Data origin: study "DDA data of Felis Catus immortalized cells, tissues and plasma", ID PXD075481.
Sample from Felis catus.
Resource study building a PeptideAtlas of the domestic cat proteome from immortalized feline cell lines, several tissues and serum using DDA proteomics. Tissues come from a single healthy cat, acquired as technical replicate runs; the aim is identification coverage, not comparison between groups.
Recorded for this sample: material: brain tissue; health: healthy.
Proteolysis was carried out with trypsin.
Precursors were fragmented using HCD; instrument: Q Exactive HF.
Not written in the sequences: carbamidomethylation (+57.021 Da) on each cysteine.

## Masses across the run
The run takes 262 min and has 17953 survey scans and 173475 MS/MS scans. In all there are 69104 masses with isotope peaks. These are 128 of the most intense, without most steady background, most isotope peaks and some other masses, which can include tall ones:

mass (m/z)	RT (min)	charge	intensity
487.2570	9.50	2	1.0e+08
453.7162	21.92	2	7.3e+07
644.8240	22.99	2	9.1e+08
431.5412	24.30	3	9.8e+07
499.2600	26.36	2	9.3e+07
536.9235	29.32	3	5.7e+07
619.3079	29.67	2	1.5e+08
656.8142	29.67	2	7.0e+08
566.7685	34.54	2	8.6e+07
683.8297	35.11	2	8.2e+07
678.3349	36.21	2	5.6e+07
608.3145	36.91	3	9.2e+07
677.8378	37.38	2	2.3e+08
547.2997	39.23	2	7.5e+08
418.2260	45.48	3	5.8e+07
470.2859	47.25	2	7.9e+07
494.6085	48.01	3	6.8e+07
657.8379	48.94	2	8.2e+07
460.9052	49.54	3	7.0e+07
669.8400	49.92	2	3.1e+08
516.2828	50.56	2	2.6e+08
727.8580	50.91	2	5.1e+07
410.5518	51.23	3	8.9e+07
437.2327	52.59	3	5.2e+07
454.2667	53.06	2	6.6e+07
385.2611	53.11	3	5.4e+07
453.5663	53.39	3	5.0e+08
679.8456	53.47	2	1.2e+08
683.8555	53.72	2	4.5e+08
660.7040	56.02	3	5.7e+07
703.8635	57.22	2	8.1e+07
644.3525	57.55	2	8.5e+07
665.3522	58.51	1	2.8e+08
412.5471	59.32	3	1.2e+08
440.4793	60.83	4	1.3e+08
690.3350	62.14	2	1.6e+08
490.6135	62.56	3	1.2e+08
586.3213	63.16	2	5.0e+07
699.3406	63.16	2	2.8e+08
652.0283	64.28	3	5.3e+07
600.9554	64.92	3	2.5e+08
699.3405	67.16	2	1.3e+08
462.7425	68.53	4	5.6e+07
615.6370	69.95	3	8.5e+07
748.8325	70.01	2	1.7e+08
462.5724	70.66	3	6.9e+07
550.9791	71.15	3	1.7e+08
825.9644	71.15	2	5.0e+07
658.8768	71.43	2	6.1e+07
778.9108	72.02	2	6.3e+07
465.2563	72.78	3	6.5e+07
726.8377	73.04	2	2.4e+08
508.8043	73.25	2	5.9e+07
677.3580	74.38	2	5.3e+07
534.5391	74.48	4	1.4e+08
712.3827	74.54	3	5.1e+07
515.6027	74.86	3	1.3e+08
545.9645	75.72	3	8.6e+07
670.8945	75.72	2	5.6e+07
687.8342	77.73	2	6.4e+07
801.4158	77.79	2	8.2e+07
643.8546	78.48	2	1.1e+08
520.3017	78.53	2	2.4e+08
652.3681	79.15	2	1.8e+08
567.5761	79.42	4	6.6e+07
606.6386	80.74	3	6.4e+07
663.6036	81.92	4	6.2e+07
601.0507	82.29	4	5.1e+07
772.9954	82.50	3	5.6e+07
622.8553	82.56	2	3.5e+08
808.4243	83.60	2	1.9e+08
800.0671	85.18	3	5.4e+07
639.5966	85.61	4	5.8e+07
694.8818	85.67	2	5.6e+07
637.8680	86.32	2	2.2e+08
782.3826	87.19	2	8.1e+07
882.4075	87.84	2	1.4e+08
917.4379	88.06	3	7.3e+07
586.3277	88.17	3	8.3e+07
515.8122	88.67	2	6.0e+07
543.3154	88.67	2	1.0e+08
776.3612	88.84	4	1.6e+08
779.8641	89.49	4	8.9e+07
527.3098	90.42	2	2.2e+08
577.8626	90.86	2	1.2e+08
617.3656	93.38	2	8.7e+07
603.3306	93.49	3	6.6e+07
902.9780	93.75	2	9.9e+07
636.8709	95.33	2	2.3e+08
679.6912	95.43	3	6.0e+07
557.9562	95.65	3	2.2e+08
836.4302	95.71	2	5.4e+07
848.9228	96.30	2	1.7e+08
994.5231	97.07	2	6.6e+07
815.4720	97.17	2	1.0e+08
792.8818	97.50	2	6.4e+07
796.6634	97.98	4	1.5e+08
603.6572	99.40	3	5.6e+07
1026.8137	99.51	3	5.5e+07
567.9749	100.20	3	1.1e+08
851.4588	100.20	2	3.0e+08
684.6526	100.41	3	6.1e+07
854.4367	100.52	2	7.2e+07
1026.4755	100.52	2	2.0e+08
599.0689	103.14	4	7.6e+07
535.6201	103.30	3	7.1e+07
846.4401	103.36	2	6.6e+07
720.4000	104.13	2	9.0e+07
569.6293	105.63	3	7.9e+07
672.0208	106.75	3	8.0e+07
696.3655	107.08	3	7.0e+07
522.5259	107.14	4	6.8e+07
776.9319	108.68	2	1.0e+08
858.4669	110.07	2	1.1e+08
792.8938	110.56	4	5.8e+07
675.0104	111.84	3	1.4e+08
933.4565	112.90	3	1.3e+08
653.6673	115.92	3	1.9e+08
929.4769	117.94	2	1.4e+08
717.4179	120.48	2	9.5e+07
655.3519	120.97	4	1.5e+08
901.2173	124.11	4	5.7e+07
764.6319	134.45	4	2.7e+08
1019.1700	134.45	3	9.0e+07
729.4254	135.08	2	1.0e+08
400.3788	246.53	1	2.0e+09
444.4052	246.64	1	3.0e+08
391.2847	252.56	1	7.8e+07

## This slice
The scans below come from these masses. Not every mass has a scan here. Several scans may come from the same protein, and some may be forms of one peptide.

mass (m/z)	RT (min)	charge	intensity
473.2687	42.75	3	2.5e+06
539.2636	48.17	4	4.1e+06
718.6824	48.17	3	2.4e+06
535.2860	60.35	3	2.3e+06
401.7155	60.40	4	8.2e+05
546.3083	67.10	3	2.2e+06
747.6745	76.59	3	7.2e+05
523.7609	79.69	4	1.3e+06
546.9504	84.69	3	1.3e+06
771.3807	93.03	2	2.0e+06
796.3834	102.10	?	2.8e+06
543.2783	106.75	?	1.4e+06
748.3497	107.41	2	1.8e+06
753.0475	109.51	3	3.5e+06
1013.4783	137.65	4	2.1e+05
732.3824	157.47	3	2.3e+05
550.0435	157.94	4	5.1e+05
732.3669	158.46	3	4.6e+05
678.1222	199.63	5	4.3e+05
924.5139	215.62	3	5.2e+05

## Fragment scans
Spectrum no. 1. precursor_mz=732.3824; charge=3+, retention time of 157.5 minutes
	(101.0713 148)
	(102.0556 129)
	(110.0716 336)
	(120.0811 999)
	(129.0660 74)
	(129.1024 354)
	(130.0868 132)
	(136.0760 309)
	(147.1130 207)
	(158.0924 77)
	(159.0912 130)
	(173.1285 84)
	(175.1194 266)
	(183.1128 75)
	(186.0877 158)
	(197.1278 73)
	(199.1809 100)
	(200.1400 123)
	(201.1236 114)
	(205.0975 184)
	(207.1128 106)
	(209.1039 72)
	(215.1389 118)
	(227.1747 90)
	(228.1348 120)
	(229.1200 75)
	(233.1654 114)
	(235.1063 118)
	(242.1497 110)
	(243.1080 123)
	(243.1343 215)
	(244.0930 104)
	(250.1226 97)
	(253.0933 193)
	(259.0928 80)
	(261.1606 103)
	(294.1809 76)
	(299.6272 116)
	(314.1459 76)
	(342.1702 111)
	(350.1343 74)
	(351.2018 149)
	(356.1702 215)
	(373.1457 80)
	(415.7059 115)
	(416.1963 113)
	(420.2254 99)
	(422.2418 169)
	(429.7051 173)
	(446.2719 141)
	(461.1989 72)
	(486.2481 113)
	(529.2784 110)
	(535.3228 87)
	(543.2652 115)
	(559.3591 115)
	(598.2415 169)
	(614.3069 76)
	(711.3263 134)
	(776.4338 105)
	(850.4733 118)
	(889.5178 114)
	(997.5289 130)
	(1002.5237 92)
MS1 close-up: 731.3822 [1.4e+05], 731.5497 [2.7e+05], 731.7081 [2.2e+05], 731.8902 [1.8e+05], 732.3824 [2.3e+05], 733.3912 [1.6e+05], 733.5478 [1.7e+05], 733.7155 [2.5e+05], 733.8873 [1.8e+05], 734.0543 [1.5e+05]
Assigned peaks: y1 +K (147.1130), y2 +F (294.1809), y3 +G (351.2018), y4 +A (422.2418), y5 +L (535.3228), y8 +SDI (850.4733), y9 +F (997.5289), b2 +DH (253.0933), b5 +HAH (598.2415), b5^2+ (299.6272), b6 +L (711.3263), b6^2+ (356.1702), b7^2+ +F (429.7051), b8^2+ +L (486.2481), b9^2+ +N (543.2652), y1-H2O (129.1024), y1-NH3 (130.0868), LAG internal (242.1497), FSD internal (350.1343), immonium H (110.0716), immonium F (120.0811)
Interpretation: DHHAHLFLNIFSDILAGFK
Assignment confidence: almost certain, 99%
Next best: -

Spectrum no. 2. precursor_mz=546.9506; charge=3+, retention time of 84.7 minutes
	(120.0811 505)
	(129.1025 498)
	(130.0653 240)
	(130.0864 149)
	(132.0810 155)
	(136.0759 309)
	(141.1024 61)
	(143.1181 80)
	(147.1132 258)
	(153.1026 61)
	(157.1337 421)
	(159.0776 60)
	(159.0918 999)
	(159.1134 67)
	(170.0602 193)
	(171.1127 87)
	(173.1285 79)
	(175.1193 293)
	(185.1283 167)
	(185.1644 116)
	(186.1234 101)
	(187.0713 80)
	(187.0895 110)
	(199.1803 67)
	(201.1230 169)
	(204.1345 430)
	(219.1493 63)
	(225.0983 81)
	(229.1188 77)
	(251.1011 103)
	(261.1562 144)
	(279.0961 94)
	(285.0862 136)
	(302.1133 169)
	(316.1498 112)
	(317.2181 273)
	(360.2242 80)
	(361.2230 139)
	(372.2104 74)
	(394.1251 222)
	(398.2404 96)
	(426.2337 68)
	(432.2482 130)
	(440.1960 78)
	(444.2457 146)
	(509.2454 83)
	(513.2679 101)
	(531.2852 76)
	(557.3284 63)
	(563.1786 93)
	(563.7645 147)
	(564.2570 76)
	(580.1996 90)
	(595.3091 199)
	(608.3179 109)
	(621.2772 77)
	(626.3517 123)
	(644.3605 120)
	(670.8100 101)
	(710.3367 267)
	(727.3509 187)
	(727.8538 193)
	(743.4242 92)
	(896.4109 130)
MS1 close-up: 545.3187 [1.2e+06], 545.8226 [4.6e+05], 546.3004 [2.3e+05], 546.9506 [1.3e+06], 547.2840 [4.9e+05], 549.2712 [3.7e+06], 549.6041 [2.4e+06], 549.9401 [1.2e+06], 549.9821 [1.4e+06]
Assigned peaks: y1 +K (147.1132), y2 +G (204.1345), y3 +I (317.2181), y3^2+ (159.1134), y4 +D (432.2482), y5 +Y (595.3091), y6 +D (710.3367), y7 +W (896.4109), b4 (444.2457), b5 +I (557.3284), b6 +S (644.3605), b7 +V (743.4242), y1-H2O (129.1025), y1-NH3 (130.0864), y2-H2O (186.1234), y7-NH3^2+ (440.1960), b4-H2O (426.2337), b6-H2O (626.3517), SLD internal (316.1498), DYD internal (394.1251), immonium Y (136.0759), immonium W (159.0918)
Interpretation: KSLDISVWDYDIGK
Assignment confidence: almost certain, 99%
Next best: -

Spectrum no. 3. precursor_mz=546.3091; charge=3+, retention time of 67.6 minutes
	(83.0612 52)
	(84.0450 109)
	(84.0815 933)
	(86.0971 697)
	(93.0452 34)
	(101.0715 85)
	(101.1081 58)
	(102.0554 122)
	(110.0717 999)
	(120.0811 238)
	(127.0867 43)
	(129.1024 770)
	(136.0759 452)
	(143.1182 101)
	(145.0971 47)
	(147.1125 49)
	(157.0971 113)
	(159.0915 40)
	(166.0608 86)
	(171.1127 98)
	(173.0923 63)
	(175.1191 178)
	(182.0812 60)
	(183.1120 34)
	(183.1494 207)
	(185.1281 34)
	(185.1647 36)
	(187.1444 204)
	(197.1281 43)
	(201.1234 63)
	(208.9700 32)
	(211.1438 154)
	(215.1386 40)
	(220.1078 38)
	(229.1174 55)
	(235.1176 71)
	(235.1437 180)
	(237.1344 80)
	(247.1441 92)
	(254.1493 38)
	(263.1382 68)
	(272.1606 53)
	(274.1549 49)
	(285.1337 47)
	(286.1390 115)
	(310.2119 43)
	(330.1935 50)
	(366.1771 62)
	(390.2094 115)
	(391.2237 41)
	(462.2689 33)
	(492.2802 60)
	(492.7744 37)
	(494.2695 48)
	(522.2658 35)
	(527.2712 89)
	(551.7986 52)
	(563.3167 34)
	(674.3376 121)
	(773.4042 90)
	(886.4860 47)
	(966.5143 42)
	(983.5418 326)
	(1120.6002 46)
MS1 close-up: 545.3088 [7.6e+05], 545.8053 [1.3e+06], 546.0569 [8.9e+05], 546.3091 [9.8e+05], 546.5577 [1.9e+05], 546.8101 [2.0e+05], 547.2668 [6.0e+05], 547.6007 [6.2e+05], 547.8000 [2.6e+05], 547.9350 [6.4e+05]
Assigned peaks: y1 +R (175.1191), y5 (674.3376), y6 +V (773.4042), y7 +L (886.4860), y8 +P (983.5418), y8^2+ (492.2802), y13^3+ (494.2695), y8-NH3 (966.5143), PLV internal (310.2119), immonium Q-NH3 (84.0450), immonium K-NH3 (84.0815), immonium L/I (86.0971), immonium Q (101.0715), immonium K (101.1081), immonium H (110.0717), immonium Y (136.0759)
Interpretation: RGKQPSPLVHQAYR
Assignment confidence: highly likely, 90%
Next best: -

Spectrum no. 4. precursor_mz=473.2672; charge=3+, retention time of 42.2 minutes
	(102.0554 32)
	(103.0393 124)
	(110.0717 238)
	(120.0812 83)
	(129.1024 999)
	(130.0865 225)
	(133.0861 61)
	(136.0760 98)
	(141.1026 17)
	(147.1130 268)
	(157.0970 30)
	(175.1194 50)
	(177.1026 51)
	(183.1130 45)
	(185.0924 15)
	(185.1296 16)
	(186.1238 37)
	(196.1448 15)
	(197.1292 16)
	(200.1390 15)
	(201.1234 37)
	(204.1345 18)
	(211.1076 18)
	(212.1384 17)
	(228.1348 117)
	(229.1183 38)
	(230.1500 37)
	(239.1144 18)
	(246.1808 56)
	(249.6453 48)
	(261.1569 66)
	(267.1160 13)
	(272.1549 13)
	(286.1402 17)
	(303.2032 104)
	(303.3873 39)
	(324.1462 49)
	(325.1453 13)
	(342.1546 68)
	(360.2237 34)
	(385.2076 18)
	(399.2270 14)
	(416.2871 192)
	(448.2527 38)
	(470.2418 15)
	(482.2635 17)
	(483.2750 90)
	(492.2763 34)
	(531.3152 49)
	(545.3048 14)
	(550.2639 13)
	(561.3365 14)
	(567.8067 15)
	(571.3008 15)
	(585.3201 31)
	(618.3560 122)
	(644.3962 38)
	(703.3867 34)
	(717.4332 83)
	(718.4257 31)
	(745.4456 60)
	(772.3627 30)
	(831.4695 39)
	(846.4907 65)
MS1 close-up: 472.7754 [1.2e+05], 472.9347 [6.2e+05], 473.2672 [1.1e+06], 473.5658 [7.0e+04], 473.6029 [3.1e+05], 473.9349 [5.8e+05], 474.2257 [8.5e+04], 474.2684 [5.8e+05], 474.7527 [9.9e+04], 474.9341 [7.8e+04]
Assigned peaks: -
Interpretation: no peptide assigned

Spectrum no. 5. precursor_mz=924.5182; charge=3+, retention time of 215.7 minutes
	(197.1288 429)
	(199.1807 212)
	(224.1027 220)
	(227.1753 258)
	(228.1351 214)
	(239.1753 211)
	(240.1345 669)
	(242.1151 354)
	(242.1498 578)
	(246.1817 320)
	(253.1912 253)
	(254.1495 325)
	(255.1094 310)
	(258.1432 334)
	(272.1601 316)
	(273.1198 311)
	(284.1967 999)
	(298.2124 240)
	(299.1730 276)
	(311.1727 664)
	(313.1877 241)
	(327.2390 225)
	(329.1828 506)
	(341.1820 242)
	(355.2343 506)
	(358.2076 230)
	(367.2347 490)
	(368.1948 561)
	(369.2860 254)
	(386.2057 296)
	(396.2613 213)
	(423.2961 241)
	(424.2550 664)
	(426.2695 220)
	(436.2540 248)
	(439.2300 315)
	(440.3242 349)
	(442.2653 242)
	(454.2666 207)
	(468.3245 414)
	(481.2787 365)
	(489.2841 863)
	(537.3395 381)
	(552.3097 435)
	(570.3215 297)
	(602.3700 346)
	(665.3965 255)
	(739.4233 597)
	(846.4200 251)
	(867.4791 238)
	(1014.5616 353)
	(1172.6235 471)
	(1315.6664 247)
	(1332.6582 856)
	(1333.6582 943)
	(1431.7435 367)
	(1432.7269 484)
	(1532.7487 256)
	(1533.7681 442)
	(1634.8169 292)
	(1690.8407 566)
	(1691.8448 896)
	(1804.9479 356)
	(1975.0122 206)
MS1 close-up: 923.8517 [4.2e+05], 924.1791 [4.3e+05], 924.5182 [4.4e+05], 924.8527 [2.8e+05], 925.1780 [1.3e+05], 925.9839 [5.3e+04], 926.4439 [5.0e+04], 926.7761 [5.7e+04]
Assigned peaks: -
Interpretation: no confident match
A peptide near this m/z would explain some peaks: GAIGSIALLGLLGTTVCSAFQHLGWVK (3+, m/z 923.85): b3 (242.1498), y2 (246.1817), b4 (299.1730), b5 (386.2057), y4 (489.2841), b7 (570.3215), y5 (602.3700), y6 (739.4233), y7 (867.4791), y10 (1172.6235), y11 (1332.6582), y15 (1690.8407)

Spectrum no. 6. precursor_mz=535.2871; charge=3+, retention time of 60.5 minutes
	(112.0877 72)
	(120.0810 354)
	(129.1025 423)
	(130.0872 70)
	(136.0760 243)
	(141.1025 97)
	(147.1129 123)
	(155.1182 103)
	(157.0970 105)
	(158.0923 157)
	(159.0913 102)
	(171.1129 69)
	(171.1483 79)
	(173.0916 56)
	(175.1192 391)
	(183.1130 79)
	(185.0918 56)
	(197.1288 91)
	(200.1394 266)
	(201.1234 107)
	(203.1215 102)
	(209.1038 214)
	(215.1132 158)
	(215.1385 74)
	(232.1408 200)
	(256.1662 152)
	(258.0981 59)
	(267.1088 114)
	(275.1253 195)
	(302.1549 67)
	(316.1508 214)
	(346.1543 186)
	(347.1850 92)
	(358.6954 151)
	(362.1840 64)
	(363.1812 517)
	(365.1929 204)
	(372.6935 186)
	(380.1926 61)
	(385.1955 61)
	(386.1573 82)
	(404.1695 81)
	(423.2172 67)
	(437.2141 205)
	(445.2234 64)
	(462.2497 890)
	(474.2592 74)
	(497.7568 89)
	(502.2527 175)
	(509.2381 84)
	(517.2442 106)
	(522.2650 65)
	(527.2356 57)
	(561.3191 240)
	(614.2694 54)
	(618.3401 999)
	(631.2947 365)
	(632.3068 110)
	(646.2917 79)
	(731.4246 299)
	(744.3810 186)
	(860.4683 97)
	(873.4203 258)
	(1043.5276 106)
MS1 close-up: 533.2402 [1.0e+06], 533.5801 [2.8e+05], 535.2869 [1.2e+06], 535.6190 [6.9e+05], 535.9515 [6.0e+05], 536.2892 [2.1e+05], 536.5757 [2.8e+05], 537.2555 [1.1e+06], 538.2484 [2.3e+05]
Assigned peaks: y1 +R (175.1192), y2 +G (232.1408), y3 +M (363.1812), y4 +V (462.2497), y5 +V (561.3191), y6 +G (618.3401), y7 +L (731.4246), y8 +E (860.4683), b3 +NLH (365.1929), b4 +H (502.2527), b5 +E (631.2947), b5^2+ (316.1508), b6 +L (744.3810), b6^2+ (372.6935), b7 +E (873.4203), b7^2+ (437.2141), b9 +LG (1043.5276), b9^2+ (522.2650), y1-NH3 (158.0923), y2-NH3 (215.1132), y3-NH3 (346.1543), y4-NH3 (445.2234), b3-H2O (347.1850), b5-NH3 (614.2694), a2 (200.1394), a4 (474.2592), GV-CO internal (129.1025), GV internal (157.0970), LG internal (171.1129), GVV internal (256.1662), HE internal (267.1088), HH internal (275.1253), HEL-H2O internal (362.1840), HEL internal (380.1926), HHE-H2O internal (386.1573), HHE internal (404.1695), HELE internal (509.2381), immonium R-NH3 (112.0877)
Interpretation: NLHHELELGVVMGR
Assignment confidence: almost certain, 99%
Next best: -

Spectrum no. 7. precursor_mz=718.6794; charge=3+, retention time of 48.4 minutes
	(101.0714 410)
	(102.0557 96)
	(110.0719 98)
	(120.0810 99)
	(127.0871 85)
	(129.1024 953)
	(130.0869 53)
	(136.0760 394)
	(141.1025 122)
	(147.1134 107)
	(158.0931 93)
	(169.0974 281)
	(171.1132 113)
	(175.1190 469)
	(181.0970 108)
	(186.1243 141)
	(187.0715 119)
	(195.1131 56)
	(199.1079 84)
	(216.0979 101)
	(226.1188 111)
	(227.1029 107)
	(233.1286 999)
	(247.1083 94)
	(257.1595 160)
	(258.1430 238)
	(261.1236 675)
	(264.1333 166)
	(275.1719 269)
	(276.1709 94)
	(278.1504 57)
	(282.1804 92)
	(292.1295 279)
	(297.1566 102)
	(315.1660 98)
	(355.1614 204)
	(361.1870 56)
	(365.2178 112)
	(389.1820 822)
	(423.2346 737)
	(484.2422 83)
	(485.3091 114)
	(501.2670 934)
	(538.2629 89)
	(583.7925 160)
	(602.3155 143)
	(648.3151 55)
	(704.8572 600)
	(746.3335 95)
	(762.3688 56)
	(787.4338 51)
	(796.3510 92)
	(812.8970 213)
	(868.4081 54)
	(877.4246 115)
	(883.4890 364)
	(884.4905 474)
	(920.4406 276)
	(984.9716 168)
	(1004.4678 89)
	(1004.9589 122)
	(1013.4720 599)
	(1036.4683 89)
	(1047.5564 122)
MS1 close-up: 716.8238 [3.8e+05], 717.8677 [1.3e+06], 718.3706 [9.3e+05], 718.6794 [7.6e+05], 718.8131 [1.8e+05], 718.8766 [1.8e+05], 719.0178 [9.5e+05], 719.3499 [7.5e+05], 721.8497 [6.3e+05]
Assigned peaks: y1 +R (175.1190), y2 +T (276.1709), y3 +F (423.2346), y4 +D (538.2629), y6 +EE (796.3510), y9^2+ +ITR (583.7925), y10^2+ +E (648.3151), y11^2+ +I (704.8572), y12^2+ +D (762.3688), y13^2+ +T (812.8970), y15^2+ +SQ (920.4406), y16^2+ +E (984.9716), y17^2+ +G (1013.4720), b2 +KG (186.1243), b3 +E (315.1660), b7 (746.3335), y1-NH3 (158.0931), y4-NH3^2+ (261.1236), y8-NH3 (1036.4683), y14-NH3^2+ (868.4081), y17-H2O^2+ (1004.4678), y17-NH3^2+ (1004.9589), b2-NH3 (169.0974), b3-H2O (297.1566), immonium Q (101.0714), immonium E (102.0557), immonium F (120.0810)
Interpretation: KGESQTDIEITREEDFTR
Assignment confidence: almost certain, 99%
Next best: -
Another precursor seems to contribute: PYQYPALTPEQK (2+, m/z 717.87): y1 (147.1134), y2 (275.1719), b3 (389.1820), y4 (501.2670), y5 (602.3155), y8 (883.4890)

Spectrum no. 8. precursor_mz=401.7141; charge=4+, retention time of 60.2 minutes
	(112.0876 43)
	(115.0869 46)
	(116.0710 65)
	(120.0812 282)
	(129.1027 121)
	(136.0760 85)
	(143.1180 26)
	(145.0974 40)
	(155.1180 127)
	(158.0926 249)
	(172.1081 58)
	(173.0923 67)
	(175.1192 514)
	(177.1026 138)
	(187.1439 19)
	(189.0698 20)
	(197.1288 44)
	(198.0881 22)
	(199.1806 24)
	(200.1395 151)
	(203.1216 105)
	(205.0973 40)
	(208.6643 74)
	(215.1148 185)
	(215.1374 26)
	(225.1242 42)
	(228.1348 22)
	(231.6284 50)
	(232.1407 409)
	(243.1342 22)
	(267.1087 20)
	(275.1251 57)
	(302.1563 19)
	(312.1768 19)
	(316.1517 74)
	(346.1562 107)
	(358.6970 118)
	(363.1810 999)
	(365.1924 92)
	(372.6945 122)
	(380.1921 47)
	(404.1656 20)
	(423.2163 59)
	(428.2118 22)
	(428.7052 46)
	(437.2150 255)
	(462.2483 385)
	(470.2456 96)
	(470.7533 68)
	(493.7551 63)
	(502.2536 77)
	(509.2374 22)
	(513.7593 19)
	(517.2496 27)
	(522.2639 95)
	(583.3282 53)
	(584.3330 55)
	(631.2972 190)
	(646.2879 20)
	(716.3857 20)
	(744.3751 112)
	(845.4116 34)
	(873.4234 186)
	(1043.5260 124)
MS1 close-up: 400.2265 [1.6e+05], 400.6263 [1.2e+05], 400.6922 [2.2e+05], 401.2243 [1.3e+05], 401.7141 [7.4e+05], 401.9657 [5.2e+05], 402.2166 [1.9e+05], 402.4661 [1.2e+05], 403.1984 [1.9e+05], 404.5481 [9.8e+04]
The same neutral mass as scan 6, in a different charge state and at about the same time. The peaks in common include that scan's b7, b7^2+, b9, b9^2+, y1, y2, y3 and y4.
Assigned peaks: y1 +R (175.1192), y2 +G (232.1407), y3 +M (363.1810), y4 +V (462.2483), y4^2+ (231.6284), b2 +NL (228.1348), b3 +H (365.1924), b4 +H (502.2536), b5 +E (631.2972), b5^2+ (316.1517), b6 +L (744.3751), b6^2+ (372.6945), b7 +E (873.4234), b7^2+ (437.2150), b8^2+ +L (493.7551), b9 +G (1043.5260), b9^2+ (522.2639), y1-NH3 (158.0926), y2-NH3 (215.1148), y3-NH3 (346.1562), b7-H2O^2+ (428.2118), b7-NH3^2+ (428.7052), b9-NH3^2+ (513.7593), a2 (200.1395), a6 (716.3857), MG internal (189.0698), EL-CO internal (215.1374), EL-H2O internal (225.1242), EL internal (243.1342), HE internal (267.1087), HH internal (275.1251), HEL internal (380.1921), HHE internal (404.1656), HELE internal (509.2374), LHHE internal (517.2496), immonium R-NH3 (112.0876)
Interpretation: NLHHELELGVVMGR
Assignment confidence: almost certain, 99%
Next best: -

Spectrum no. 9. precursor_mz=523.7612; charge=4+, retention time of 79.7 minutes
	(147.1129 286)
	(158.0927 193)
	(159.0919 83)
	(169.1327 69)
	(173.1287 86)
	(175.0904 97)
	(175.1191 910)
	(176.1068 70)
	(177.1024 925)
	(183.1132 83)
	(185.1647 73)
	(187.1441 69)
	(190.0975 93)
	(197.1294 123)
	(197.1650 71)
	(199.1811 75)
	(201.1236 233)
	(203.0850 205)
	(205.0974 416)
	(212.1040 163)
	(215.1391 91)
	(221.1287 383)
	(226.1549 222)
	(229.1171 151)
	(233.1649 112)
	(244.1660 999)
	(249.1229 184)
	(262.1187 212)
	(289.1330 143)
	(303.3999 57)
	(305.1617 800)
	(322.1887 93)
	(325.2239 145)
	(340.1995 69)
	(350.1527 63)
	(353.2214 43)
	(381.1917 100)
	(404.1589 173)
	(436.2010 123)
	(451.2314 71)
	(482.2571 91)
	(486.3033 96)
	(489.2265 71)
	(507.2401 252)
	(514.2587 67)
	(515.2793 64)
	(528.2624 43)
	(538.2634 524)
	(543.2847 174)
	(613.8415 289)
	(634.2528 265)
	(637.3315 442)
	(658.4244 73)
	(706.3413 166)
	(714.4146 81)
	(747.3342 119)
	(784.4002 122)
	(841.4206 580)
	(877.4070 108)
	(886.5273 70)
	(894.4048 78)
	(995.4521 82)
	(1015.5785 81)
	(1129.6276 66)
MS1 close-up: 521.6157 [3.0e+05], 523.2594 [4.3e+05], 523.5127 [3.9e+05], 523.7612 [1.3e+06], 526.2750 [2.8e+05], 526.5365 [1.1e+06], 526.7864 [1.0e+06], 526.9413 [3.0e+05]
Assigned peaks: y1 +K (147.1129), y2 +P (244.1660), y7 (877.4070), b6 (706.3413), y2-H2O (226.1549)
Interpretation: KIGDEYFTFITECKDPK isolated at M+1
Assignment confidence: more likely than not, 75%
Next best: another sequence or form - less likely, 25%

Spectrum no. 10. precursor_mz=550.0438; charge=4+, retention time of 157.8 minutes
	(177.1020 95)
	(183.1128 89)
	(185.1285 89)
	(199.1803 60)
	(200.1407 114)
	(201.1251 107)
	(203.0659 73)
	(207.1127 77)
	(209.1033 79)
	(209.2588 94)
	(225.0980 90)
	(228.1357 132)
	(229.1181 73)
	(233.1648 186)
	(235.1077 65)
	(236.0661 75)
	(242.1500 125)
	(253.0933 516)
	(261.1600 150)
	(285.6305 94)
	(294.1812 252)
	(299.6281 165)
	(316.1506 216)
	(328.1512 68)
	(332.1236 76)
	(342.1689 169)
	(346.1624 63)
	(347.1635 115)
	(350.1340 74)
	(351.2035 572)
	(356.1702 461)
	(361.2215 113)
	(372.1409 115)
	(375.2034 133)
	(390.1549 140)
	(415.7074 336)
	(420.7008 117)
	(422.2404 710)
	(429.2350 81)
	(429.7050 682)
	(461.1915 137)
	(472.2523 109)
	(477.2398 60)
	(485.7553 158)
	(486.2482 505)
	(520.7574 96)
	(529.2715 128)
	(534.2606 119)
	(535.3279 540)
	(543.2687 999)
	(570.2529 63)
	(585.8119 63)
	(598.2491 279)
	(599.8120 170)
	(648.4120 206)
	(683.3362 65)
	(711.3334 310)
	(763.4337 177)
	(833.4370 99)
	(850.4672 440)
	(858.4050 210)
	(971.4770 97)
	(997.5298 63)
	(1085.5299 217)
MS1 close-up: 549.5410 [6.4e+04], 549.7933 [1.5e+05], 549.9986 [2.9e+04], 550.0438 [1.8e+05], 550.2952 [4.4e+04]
Assigned peaks: y2 +FK (294.1812), y3 +G (351.2035), y4 +A (422.2404), y5 +L (535.3279), y6 +I (648.4120), y7 +D (763.4337), y8 +S (850.4672), y9 +F (997.5298), b2 +DH (253.0933), b3 +H (390.1549), b4 +A (461.1915), b5 +H (598.2491), b5^2+ (299.6281), b6 +L (711.3334), b6^2+ (356.1702), b7 +F (858.4050), b7^2+ (429.7050), b8 +L (971.4770), b8^2+ (486.2482), b9 +N (1085.5299), b9^2+ (543.2687), b10^2+ +I (599.8120), y8-NH3 (833.4370), b3-H2O (372.1409), b6-H2O^2+ (347.1635), b7-H2O^2+ (420.7008), b8-H2O^2+ (477.2398), b9-H2O^2+ (534.2606), a2 (225.0980), a5 (570.2529), a6 (683.3362), LA internal (185.1285), LN-CO internal (200.1407), DI-CO internal (201.1251), SD internal (203.0659), FS-CO internal (207.1127), HA internal (209.1033), LN internal (228.1357), DI internal (229.1181), LF-CO internal (233.1648), FS internal (235.1077), LAG internal (242.1500), LF internal (261.1600), SDI internal (316.1506), FSD-H2O internal (332.1236), HHA internal (346.1624), FSD internal (350.1340), FLN internal (375.2034), SDIL internal (429.2350)
Interpretation: DHHAHLFLNIFSDILAGFK isolated at M+2
Assignment confidence: almost certain, 99%
Next best: -

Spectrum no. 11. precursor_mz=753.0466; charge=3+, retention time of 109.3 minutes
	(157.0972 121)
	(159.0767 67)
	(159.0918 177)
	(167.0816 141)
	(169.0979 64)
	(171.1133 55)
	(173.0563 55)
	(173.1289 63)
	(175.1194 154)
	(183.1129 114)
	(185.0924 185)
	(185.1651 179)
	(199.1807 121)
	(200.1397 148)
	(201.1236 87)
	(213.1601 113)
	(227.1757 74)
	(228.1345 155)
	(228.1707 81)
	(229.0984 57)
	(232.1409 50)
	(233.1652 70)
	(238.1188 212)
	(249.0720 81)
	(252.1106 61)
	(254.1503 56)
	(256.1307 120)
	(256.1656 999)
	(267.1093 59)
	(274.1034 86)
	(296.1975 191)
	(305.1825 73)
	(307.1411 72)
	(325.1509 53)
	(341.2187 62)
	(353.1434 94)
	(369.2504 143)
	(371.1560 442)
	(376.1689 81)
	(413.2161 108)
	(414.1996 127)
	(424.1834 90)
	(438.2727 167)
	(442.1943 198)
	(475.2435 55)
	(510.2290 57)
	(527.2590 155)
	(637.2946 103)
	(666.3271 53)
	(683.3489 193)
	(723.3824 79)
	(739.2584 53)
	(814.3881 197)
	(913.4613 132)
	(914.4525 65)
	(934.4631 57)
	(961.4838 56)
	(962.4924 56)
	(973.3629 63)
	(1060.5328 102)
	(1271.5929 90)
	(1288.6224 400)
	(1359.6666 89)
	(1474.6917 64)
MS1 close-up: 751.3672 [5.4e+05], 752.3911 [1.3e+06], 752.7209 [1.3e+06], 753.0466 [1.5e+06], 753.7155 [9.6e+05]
Assigned peaks: y1 +R (175.1194), y2 +G (232.1409), b2 +AP (169.0979), b3 +S (256.1307), b4 +D (371.1560), y15-NH3^2+ (934.4631), b3-H2O (238.1188), b4-H2O (353.1434), b12-NH3 (1359.6666), a3 (228.1345)
Interpretation: APSDISRKYQTEFEEIEGR isolated at M+2
Assignment confidence: about even, 50%
Next best: another sequence or form - about even, 50%

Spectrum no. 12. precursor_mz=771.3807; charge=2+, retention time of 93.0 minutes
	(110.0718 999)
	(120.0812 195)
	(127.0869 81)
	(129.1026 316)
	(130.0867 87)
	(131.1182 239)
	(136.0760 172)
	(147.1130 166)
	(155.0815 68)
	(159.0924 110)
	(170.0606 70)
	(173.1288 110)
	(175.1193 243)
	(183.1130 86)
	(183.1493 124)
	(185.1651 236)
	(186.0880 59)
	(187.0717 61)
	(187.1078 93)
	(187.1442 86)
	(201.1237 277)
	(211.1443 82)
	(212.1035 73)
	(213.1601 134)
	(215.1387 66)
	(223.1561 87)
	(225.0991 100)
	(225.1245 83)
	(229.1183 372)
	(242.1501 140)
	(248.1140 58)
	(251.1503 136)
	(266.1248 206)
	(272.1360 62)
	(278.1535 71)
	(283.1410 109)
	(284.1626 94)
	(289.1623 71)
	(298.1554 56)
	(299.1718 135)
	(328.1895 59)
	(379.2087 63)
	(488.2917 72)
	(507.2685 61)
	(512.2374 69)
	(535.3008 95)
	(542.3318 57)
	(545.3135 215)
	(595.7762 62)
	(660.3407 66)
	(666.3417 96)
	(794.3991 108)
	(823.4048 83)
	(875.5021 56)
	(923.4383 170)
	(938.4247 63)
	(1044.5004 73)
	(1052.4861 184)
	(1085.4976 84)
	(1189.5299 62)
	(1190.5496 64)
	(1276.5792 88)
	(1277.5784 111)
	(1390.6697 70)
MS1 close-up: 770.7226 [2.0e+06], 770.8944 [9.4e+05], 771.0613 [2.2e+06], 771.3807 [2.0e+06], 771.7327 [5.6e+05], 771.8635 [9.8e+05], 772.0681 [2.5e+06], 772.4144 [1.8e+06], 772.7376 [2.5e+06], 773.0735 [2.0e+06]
Assigned peaks: y1 +K (147.1130), y2 +M (278.1535), y4 +PL (488.2917), y5 +G (545.3135), y6 +D (660.3407), y7 +Y (823.4048), y8 +D (938.4247), y9 +F (1085.4976), b2 +ID (229.1183), b3 +V (328.1895), y1-H2O (129.1026), y1-NH3 (130.0867), a2 (201.1237), immonium F (120.0812), immonium Y (136.0760)
Interpretation: IDVEFDYDGPLMK
Assignment confidence: highly likely, 90%
Next best: -
Another precursor seems to contribute: LQGAHLTSILSHEEQMFVNR (3+, m/z 770.72): y1 (175.1193), b2 (242.1501), y2 (289.1623), b3 (299.1718), b5 (507.2685), y4 (535.3008), y5 (666.3417), y6 (794.3991), y7 (923.4383), y8 (1052.4861), y10 (1276.5792)

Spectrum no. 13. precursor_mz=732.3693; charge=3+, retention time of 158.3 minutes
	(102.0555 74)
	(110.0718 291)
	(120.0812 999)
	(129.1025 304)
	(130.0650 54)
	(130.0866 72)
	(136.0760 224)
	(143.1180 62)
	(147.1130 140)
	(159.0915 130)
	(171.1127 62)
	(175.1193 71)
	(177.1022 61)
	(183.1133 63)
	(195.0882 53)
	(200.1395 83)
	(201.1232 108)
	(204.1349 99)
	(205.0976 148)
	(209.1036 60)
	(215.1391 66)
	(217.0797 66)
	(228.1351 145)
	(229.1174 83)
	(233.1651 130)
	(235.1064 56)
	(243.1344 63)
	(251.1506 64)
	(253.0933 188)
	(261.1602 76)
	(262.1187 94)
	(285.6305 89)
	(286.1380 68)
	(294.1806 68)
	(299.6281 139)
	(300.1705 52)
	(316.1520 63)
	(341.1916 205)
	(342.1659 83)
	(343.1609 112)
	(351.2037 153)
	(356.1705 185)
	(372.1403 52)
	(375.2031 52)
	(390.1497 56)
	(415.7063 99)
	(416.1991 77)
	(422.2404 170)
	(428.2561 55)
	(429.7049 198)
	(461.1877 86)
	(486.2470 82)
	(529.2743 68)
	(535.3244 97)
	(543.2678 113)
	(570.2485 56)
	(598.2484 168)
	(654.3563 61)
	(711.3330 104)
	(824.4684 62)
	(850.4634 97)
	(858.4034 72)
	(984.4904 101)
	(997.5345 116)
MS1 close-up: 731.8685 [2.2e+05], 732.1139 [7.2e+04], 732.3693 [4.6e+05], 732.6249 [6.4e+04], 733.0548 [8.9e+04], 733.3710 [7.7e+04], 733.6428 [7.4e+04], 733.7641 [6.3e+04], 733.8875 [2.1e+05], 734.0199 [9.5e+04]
Same precursor as scan 1. Shared peaks include that scan's b9^2+, y1, y2, y3, y4, y5, y8 and y9.
Assigned peaks: y1 +K (147.1130), y2 +F (294.1806), y3 +G (351.2037), y4 +A (422.2404), y5 +L (535.3244), y8 +SDI (850.4634), y9 +F (997.5345), b2 +DH (253.0933), b3 +H (390.1497), b4 +A (461.1877), b5 +H (598.2484), b5^2+ (299.6281), b6 +L (711.3330), b6^2+ (356.1705), b7 +F (858.4034), b7^2+ (429.7049), b8^2+ +L (486.2470), b9^2+ +N (543.2678), y1-H2O (129.1025), y1-NH3 (130.0866), b3-H2O (372.1403), GF-CO internal (177.1022), LN-CO internal (200.1395), DI-CO internal (201.1232), GF internal (205.0976), HA internal (209.1036), LN internal (228.1351), DI internal (229.1174), LF-CO internal (233.1651), FS internal (235.1064), HL internal (251.1506), LF internal (261.1602), SDI internal (316.1520), FLN internal (375.2031), immonium H (110.0718), immonium F (120.0812)
Interpretation: DHHAHLFLNIFSDILAGFK
Assignment confidence: highly likely, 90%
Next best: -

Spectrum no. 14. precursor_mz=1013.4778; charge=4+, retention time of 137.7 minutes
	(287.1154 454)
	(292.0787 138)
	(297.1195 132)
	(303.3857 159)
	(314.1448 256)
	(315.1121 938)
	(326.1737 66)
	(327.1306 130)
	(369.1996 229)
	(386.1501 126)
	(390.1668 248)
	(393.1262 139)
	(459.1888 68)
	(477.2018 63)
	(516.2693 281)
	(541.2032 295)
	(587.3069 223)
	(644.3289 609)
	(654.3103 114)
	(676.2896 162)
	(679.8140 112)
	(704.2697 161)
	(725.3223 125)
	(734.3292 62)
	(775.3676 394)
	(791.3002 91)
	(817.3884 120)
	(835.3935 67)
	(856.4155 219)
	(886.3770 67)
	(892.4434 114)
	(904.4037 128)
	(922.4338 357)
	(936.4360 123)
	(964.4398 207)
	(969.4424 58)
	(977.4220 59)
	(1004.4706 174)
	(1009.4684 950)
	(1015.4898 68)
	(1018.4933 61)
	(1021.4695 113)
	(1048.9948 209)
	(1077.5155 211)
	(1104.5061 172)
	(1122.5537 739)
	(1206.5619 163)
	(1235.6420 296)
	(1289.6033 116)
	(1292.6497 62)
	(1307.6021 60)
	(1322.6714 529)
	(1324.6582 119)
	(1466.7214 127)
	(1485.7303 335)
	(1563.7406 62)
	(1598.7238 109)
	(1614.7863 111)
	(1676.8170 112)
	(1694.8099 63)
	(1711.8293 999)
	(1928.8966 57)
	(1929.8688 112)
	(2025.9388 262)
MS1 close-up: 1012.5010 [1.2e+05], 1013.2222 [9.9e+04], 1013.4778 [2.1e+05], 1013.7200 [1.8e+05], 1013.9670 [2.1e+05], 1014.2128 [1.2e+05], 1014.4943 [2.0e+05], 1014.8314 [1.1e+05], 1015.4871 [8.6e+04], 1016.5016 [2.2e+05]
Assigned peaks: y3 +HGR (369.1996), y4 +F (516.2693), y5 +A (587.3069), y6 +G (644.3289), y7 +M (775.3676), y8 +F (922.4338), y9 +S (1009.4684), y10 +L (1122.5537), y11 +I (1235.6420), y12 +S (1322.6714), y13 +Y (1485.7303), y14 +E (1614.7863), y15 +P (1711.8293), y15^2+ (856.4155), y16^2+ +C (936.4360), y17 +G (1928.8966), y18 +P (2025.9388), y19^2+ +A (1048.9948), b8 (835.3935), b9 +E (964.4398), b10 +L (1077.5155), b11 +E (1206.5619), b12 +T (1307.6021), b12^2+ (654.3103), b13^2+ +C (734.3292), y15-NH3 (1694.8099), y18-H2O^2+ (1004.4706), y20-NH3^2+ (1104.5061), b4-NH3 (327.1306), b8-H2O (817.3884), b12-H2O (1289.6033), b13-H2O^2+ (725.3223), b16-H2O^2+ (904.4037), b35-NH3^2+ (1929.8688), CM internal (292.0787), NQA internal (314.1448), PGC internal (315.1121), APGC internal (386.1501), PEY internal (390.1668), TCM internal (393.1262), PEYS internal (477.2018), PGCPEY internal (704.2697)
Interpretation: GQTGFSKEELETCMINQAPGCPEYSILSFMGAFHGR isolated at M+1
Assignment confidence: more likely than not, 80%
Next best: GQTGFSKEELETCMIN[Deamidated]QAPGCPEYSILSFMGAFHGR - less likely, 15%

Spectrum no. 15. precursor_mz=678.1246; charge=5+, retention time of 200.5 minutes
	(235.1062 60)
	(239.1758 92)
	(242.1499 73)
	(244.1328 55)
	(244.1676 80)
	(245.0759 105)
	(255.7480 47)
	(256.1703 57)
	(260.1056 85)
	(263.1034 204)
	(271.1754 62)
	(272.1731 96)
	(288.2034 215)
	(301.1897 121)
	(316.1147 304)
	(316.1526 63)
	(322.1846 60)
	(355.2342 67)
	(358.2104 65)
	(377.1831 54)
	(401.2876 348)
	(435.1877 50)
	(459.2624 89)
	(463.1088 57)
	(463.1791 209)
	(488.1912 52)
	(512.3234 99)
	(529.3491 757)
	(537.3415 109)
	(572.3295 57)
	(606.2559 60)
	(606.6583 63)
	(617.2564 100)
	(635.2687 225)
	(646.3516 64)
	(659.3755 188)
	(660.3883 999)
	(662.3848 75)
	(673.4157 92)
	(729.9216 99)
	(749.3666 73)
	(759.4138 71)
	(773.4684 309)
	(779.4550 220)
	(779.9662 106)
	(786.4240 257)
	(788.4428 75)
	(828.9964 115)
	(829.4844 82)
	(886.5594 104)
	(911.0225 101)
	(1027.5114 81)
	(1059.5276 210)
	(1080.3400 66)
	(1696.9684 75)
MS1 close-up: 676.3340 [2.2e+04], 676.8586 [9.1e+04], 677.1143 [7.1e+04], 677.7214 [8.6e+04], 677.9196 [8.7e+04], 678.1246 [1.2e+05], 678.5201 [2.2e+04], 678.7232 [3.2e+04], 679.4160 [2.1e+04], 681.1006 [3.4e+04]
Assigned peaks: -
Interpretation: no reliable match

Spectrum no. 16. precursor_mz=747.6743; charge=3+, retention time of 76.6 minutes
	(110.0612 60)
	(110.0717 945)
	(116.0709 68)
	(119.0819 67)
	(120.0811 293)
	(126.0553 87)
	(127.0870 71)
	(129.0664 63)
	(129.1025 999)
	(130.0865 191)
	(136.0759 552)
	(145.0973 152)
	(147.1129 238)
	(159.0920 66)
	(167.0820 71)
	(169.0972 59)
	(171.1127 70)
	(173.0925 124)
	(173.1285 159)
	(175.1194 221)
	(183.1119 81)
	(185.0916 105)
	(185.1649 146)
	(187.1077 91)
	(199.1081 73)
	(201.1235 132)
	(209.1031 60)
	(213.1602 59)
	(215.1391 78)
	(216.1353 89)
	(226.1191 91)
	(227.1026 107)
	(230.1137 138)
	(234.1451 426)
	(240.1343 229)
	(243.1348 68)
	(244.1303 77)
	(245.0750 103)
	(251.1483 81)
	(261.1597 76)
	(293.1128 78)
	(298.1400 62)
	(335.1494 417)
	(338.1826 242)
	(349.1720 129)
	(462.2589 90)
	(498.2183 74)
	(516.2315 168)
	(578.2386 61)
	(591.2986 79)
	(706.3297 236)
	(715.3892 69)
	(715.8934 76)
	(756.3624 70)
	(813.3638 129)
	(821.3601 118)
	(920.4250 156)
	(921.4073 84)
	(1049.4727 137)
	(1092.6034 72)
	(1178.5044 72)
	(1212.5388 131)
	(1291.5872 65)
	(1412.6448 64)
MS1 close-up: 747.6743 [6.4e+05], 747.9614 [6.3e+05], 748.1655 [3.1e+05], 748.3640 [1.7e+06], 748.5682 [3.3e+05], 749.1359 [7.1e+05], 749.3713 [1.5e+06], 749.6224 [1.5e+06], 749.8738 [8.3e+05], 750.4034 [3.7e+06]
Assigned peaks: y1 +K (147.1129), y2 +S (234.1451), y3 +D (349.1720), y4 +L (462.2589), y5 +E (591.2986), y6 +D (706.3297), y8 +DV (920.4250), y9 +E (1049.4727), y10 +E (1178.5044), y11 +L (1291.5872), b4 (516.2315), b7 +PEA (813.3638), y1-H2O (129.1025), y1-NH3 (130.0865), y2-H2O (216.1353), b4-H2O (498.2183), b5-H2O^2+ (298.1400), a1 (116.0709), immonium H (110.0717)
Interpretation: [Acetyl]-TEKDPEAHLEEDVDELDSK
Assignment confidence: almost certain, 99%
Next best: -

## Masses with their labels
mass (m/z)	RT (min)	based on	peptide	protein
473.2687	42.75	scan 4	not assigned	-
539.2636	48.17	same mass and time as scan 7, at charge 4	KGESQTDIEITREEDFTR	CCT3
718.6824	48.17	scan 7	KGESQTDIEITREEDFTR	CCT3
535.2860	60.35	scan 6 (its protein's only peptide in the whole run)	NLHHELELGVVMGR	FAHD1 (rests on one peptide)
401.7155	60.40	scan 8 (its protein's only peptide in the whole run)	NLHHELELGVVMGR	FAHD1 (rests on one peptide)
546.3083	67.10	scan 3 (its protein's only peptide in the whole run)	RGKQPSPLVHQAYR	KIF13B (rests on one peptide)
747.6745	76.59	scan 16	[Acetyl]-TEKDPEAHLEEDVDELDSK	ARHGDIB
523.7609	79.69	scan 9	KIGDEYFTFITECKDPK isolated at M+1 (uncertain)	CCT3, if the peptide is right
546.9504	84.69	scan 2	KSLDISVWDYDIGK	RPH3A
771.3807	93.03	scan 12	IDVEFDYDGPLMK	ABAT
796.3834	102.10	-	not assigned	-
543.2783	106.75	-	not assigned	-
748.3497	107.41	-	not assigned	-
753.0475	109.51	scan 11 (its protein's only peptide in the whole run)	APSDISRKYQTEFEEIEGR isolated at M+2 (uncertain)	DMD, if the peptide is right (rests on one peptide)
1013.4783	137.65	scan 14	GQTGFSKEELETCMINQAPGCPEYSILSFMGAFHGR isolated at M+1 (uncertain)	ABAT
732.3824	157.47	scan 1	DHHAHLFLNIFSDILAGFK	ABAT
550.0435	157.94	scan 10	DHHAHLFLNIFSDILAGFK isolated at M+2	ABAT
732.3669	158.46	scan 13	DHHAHLFLNIFSDILAGFK	ABAT
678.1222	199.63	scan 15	not assigned	-
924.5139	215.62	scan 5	not assigned	-

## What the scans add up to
- Scans 1, 10, 12, 13 and 14: 3 peptides of 4-aminobutyrate aminotransferase, mitochondrial (ABAT, A0ABI7WQ92). These scans cover residues 35-47, 185-220 and 482-500 of its 500 residues.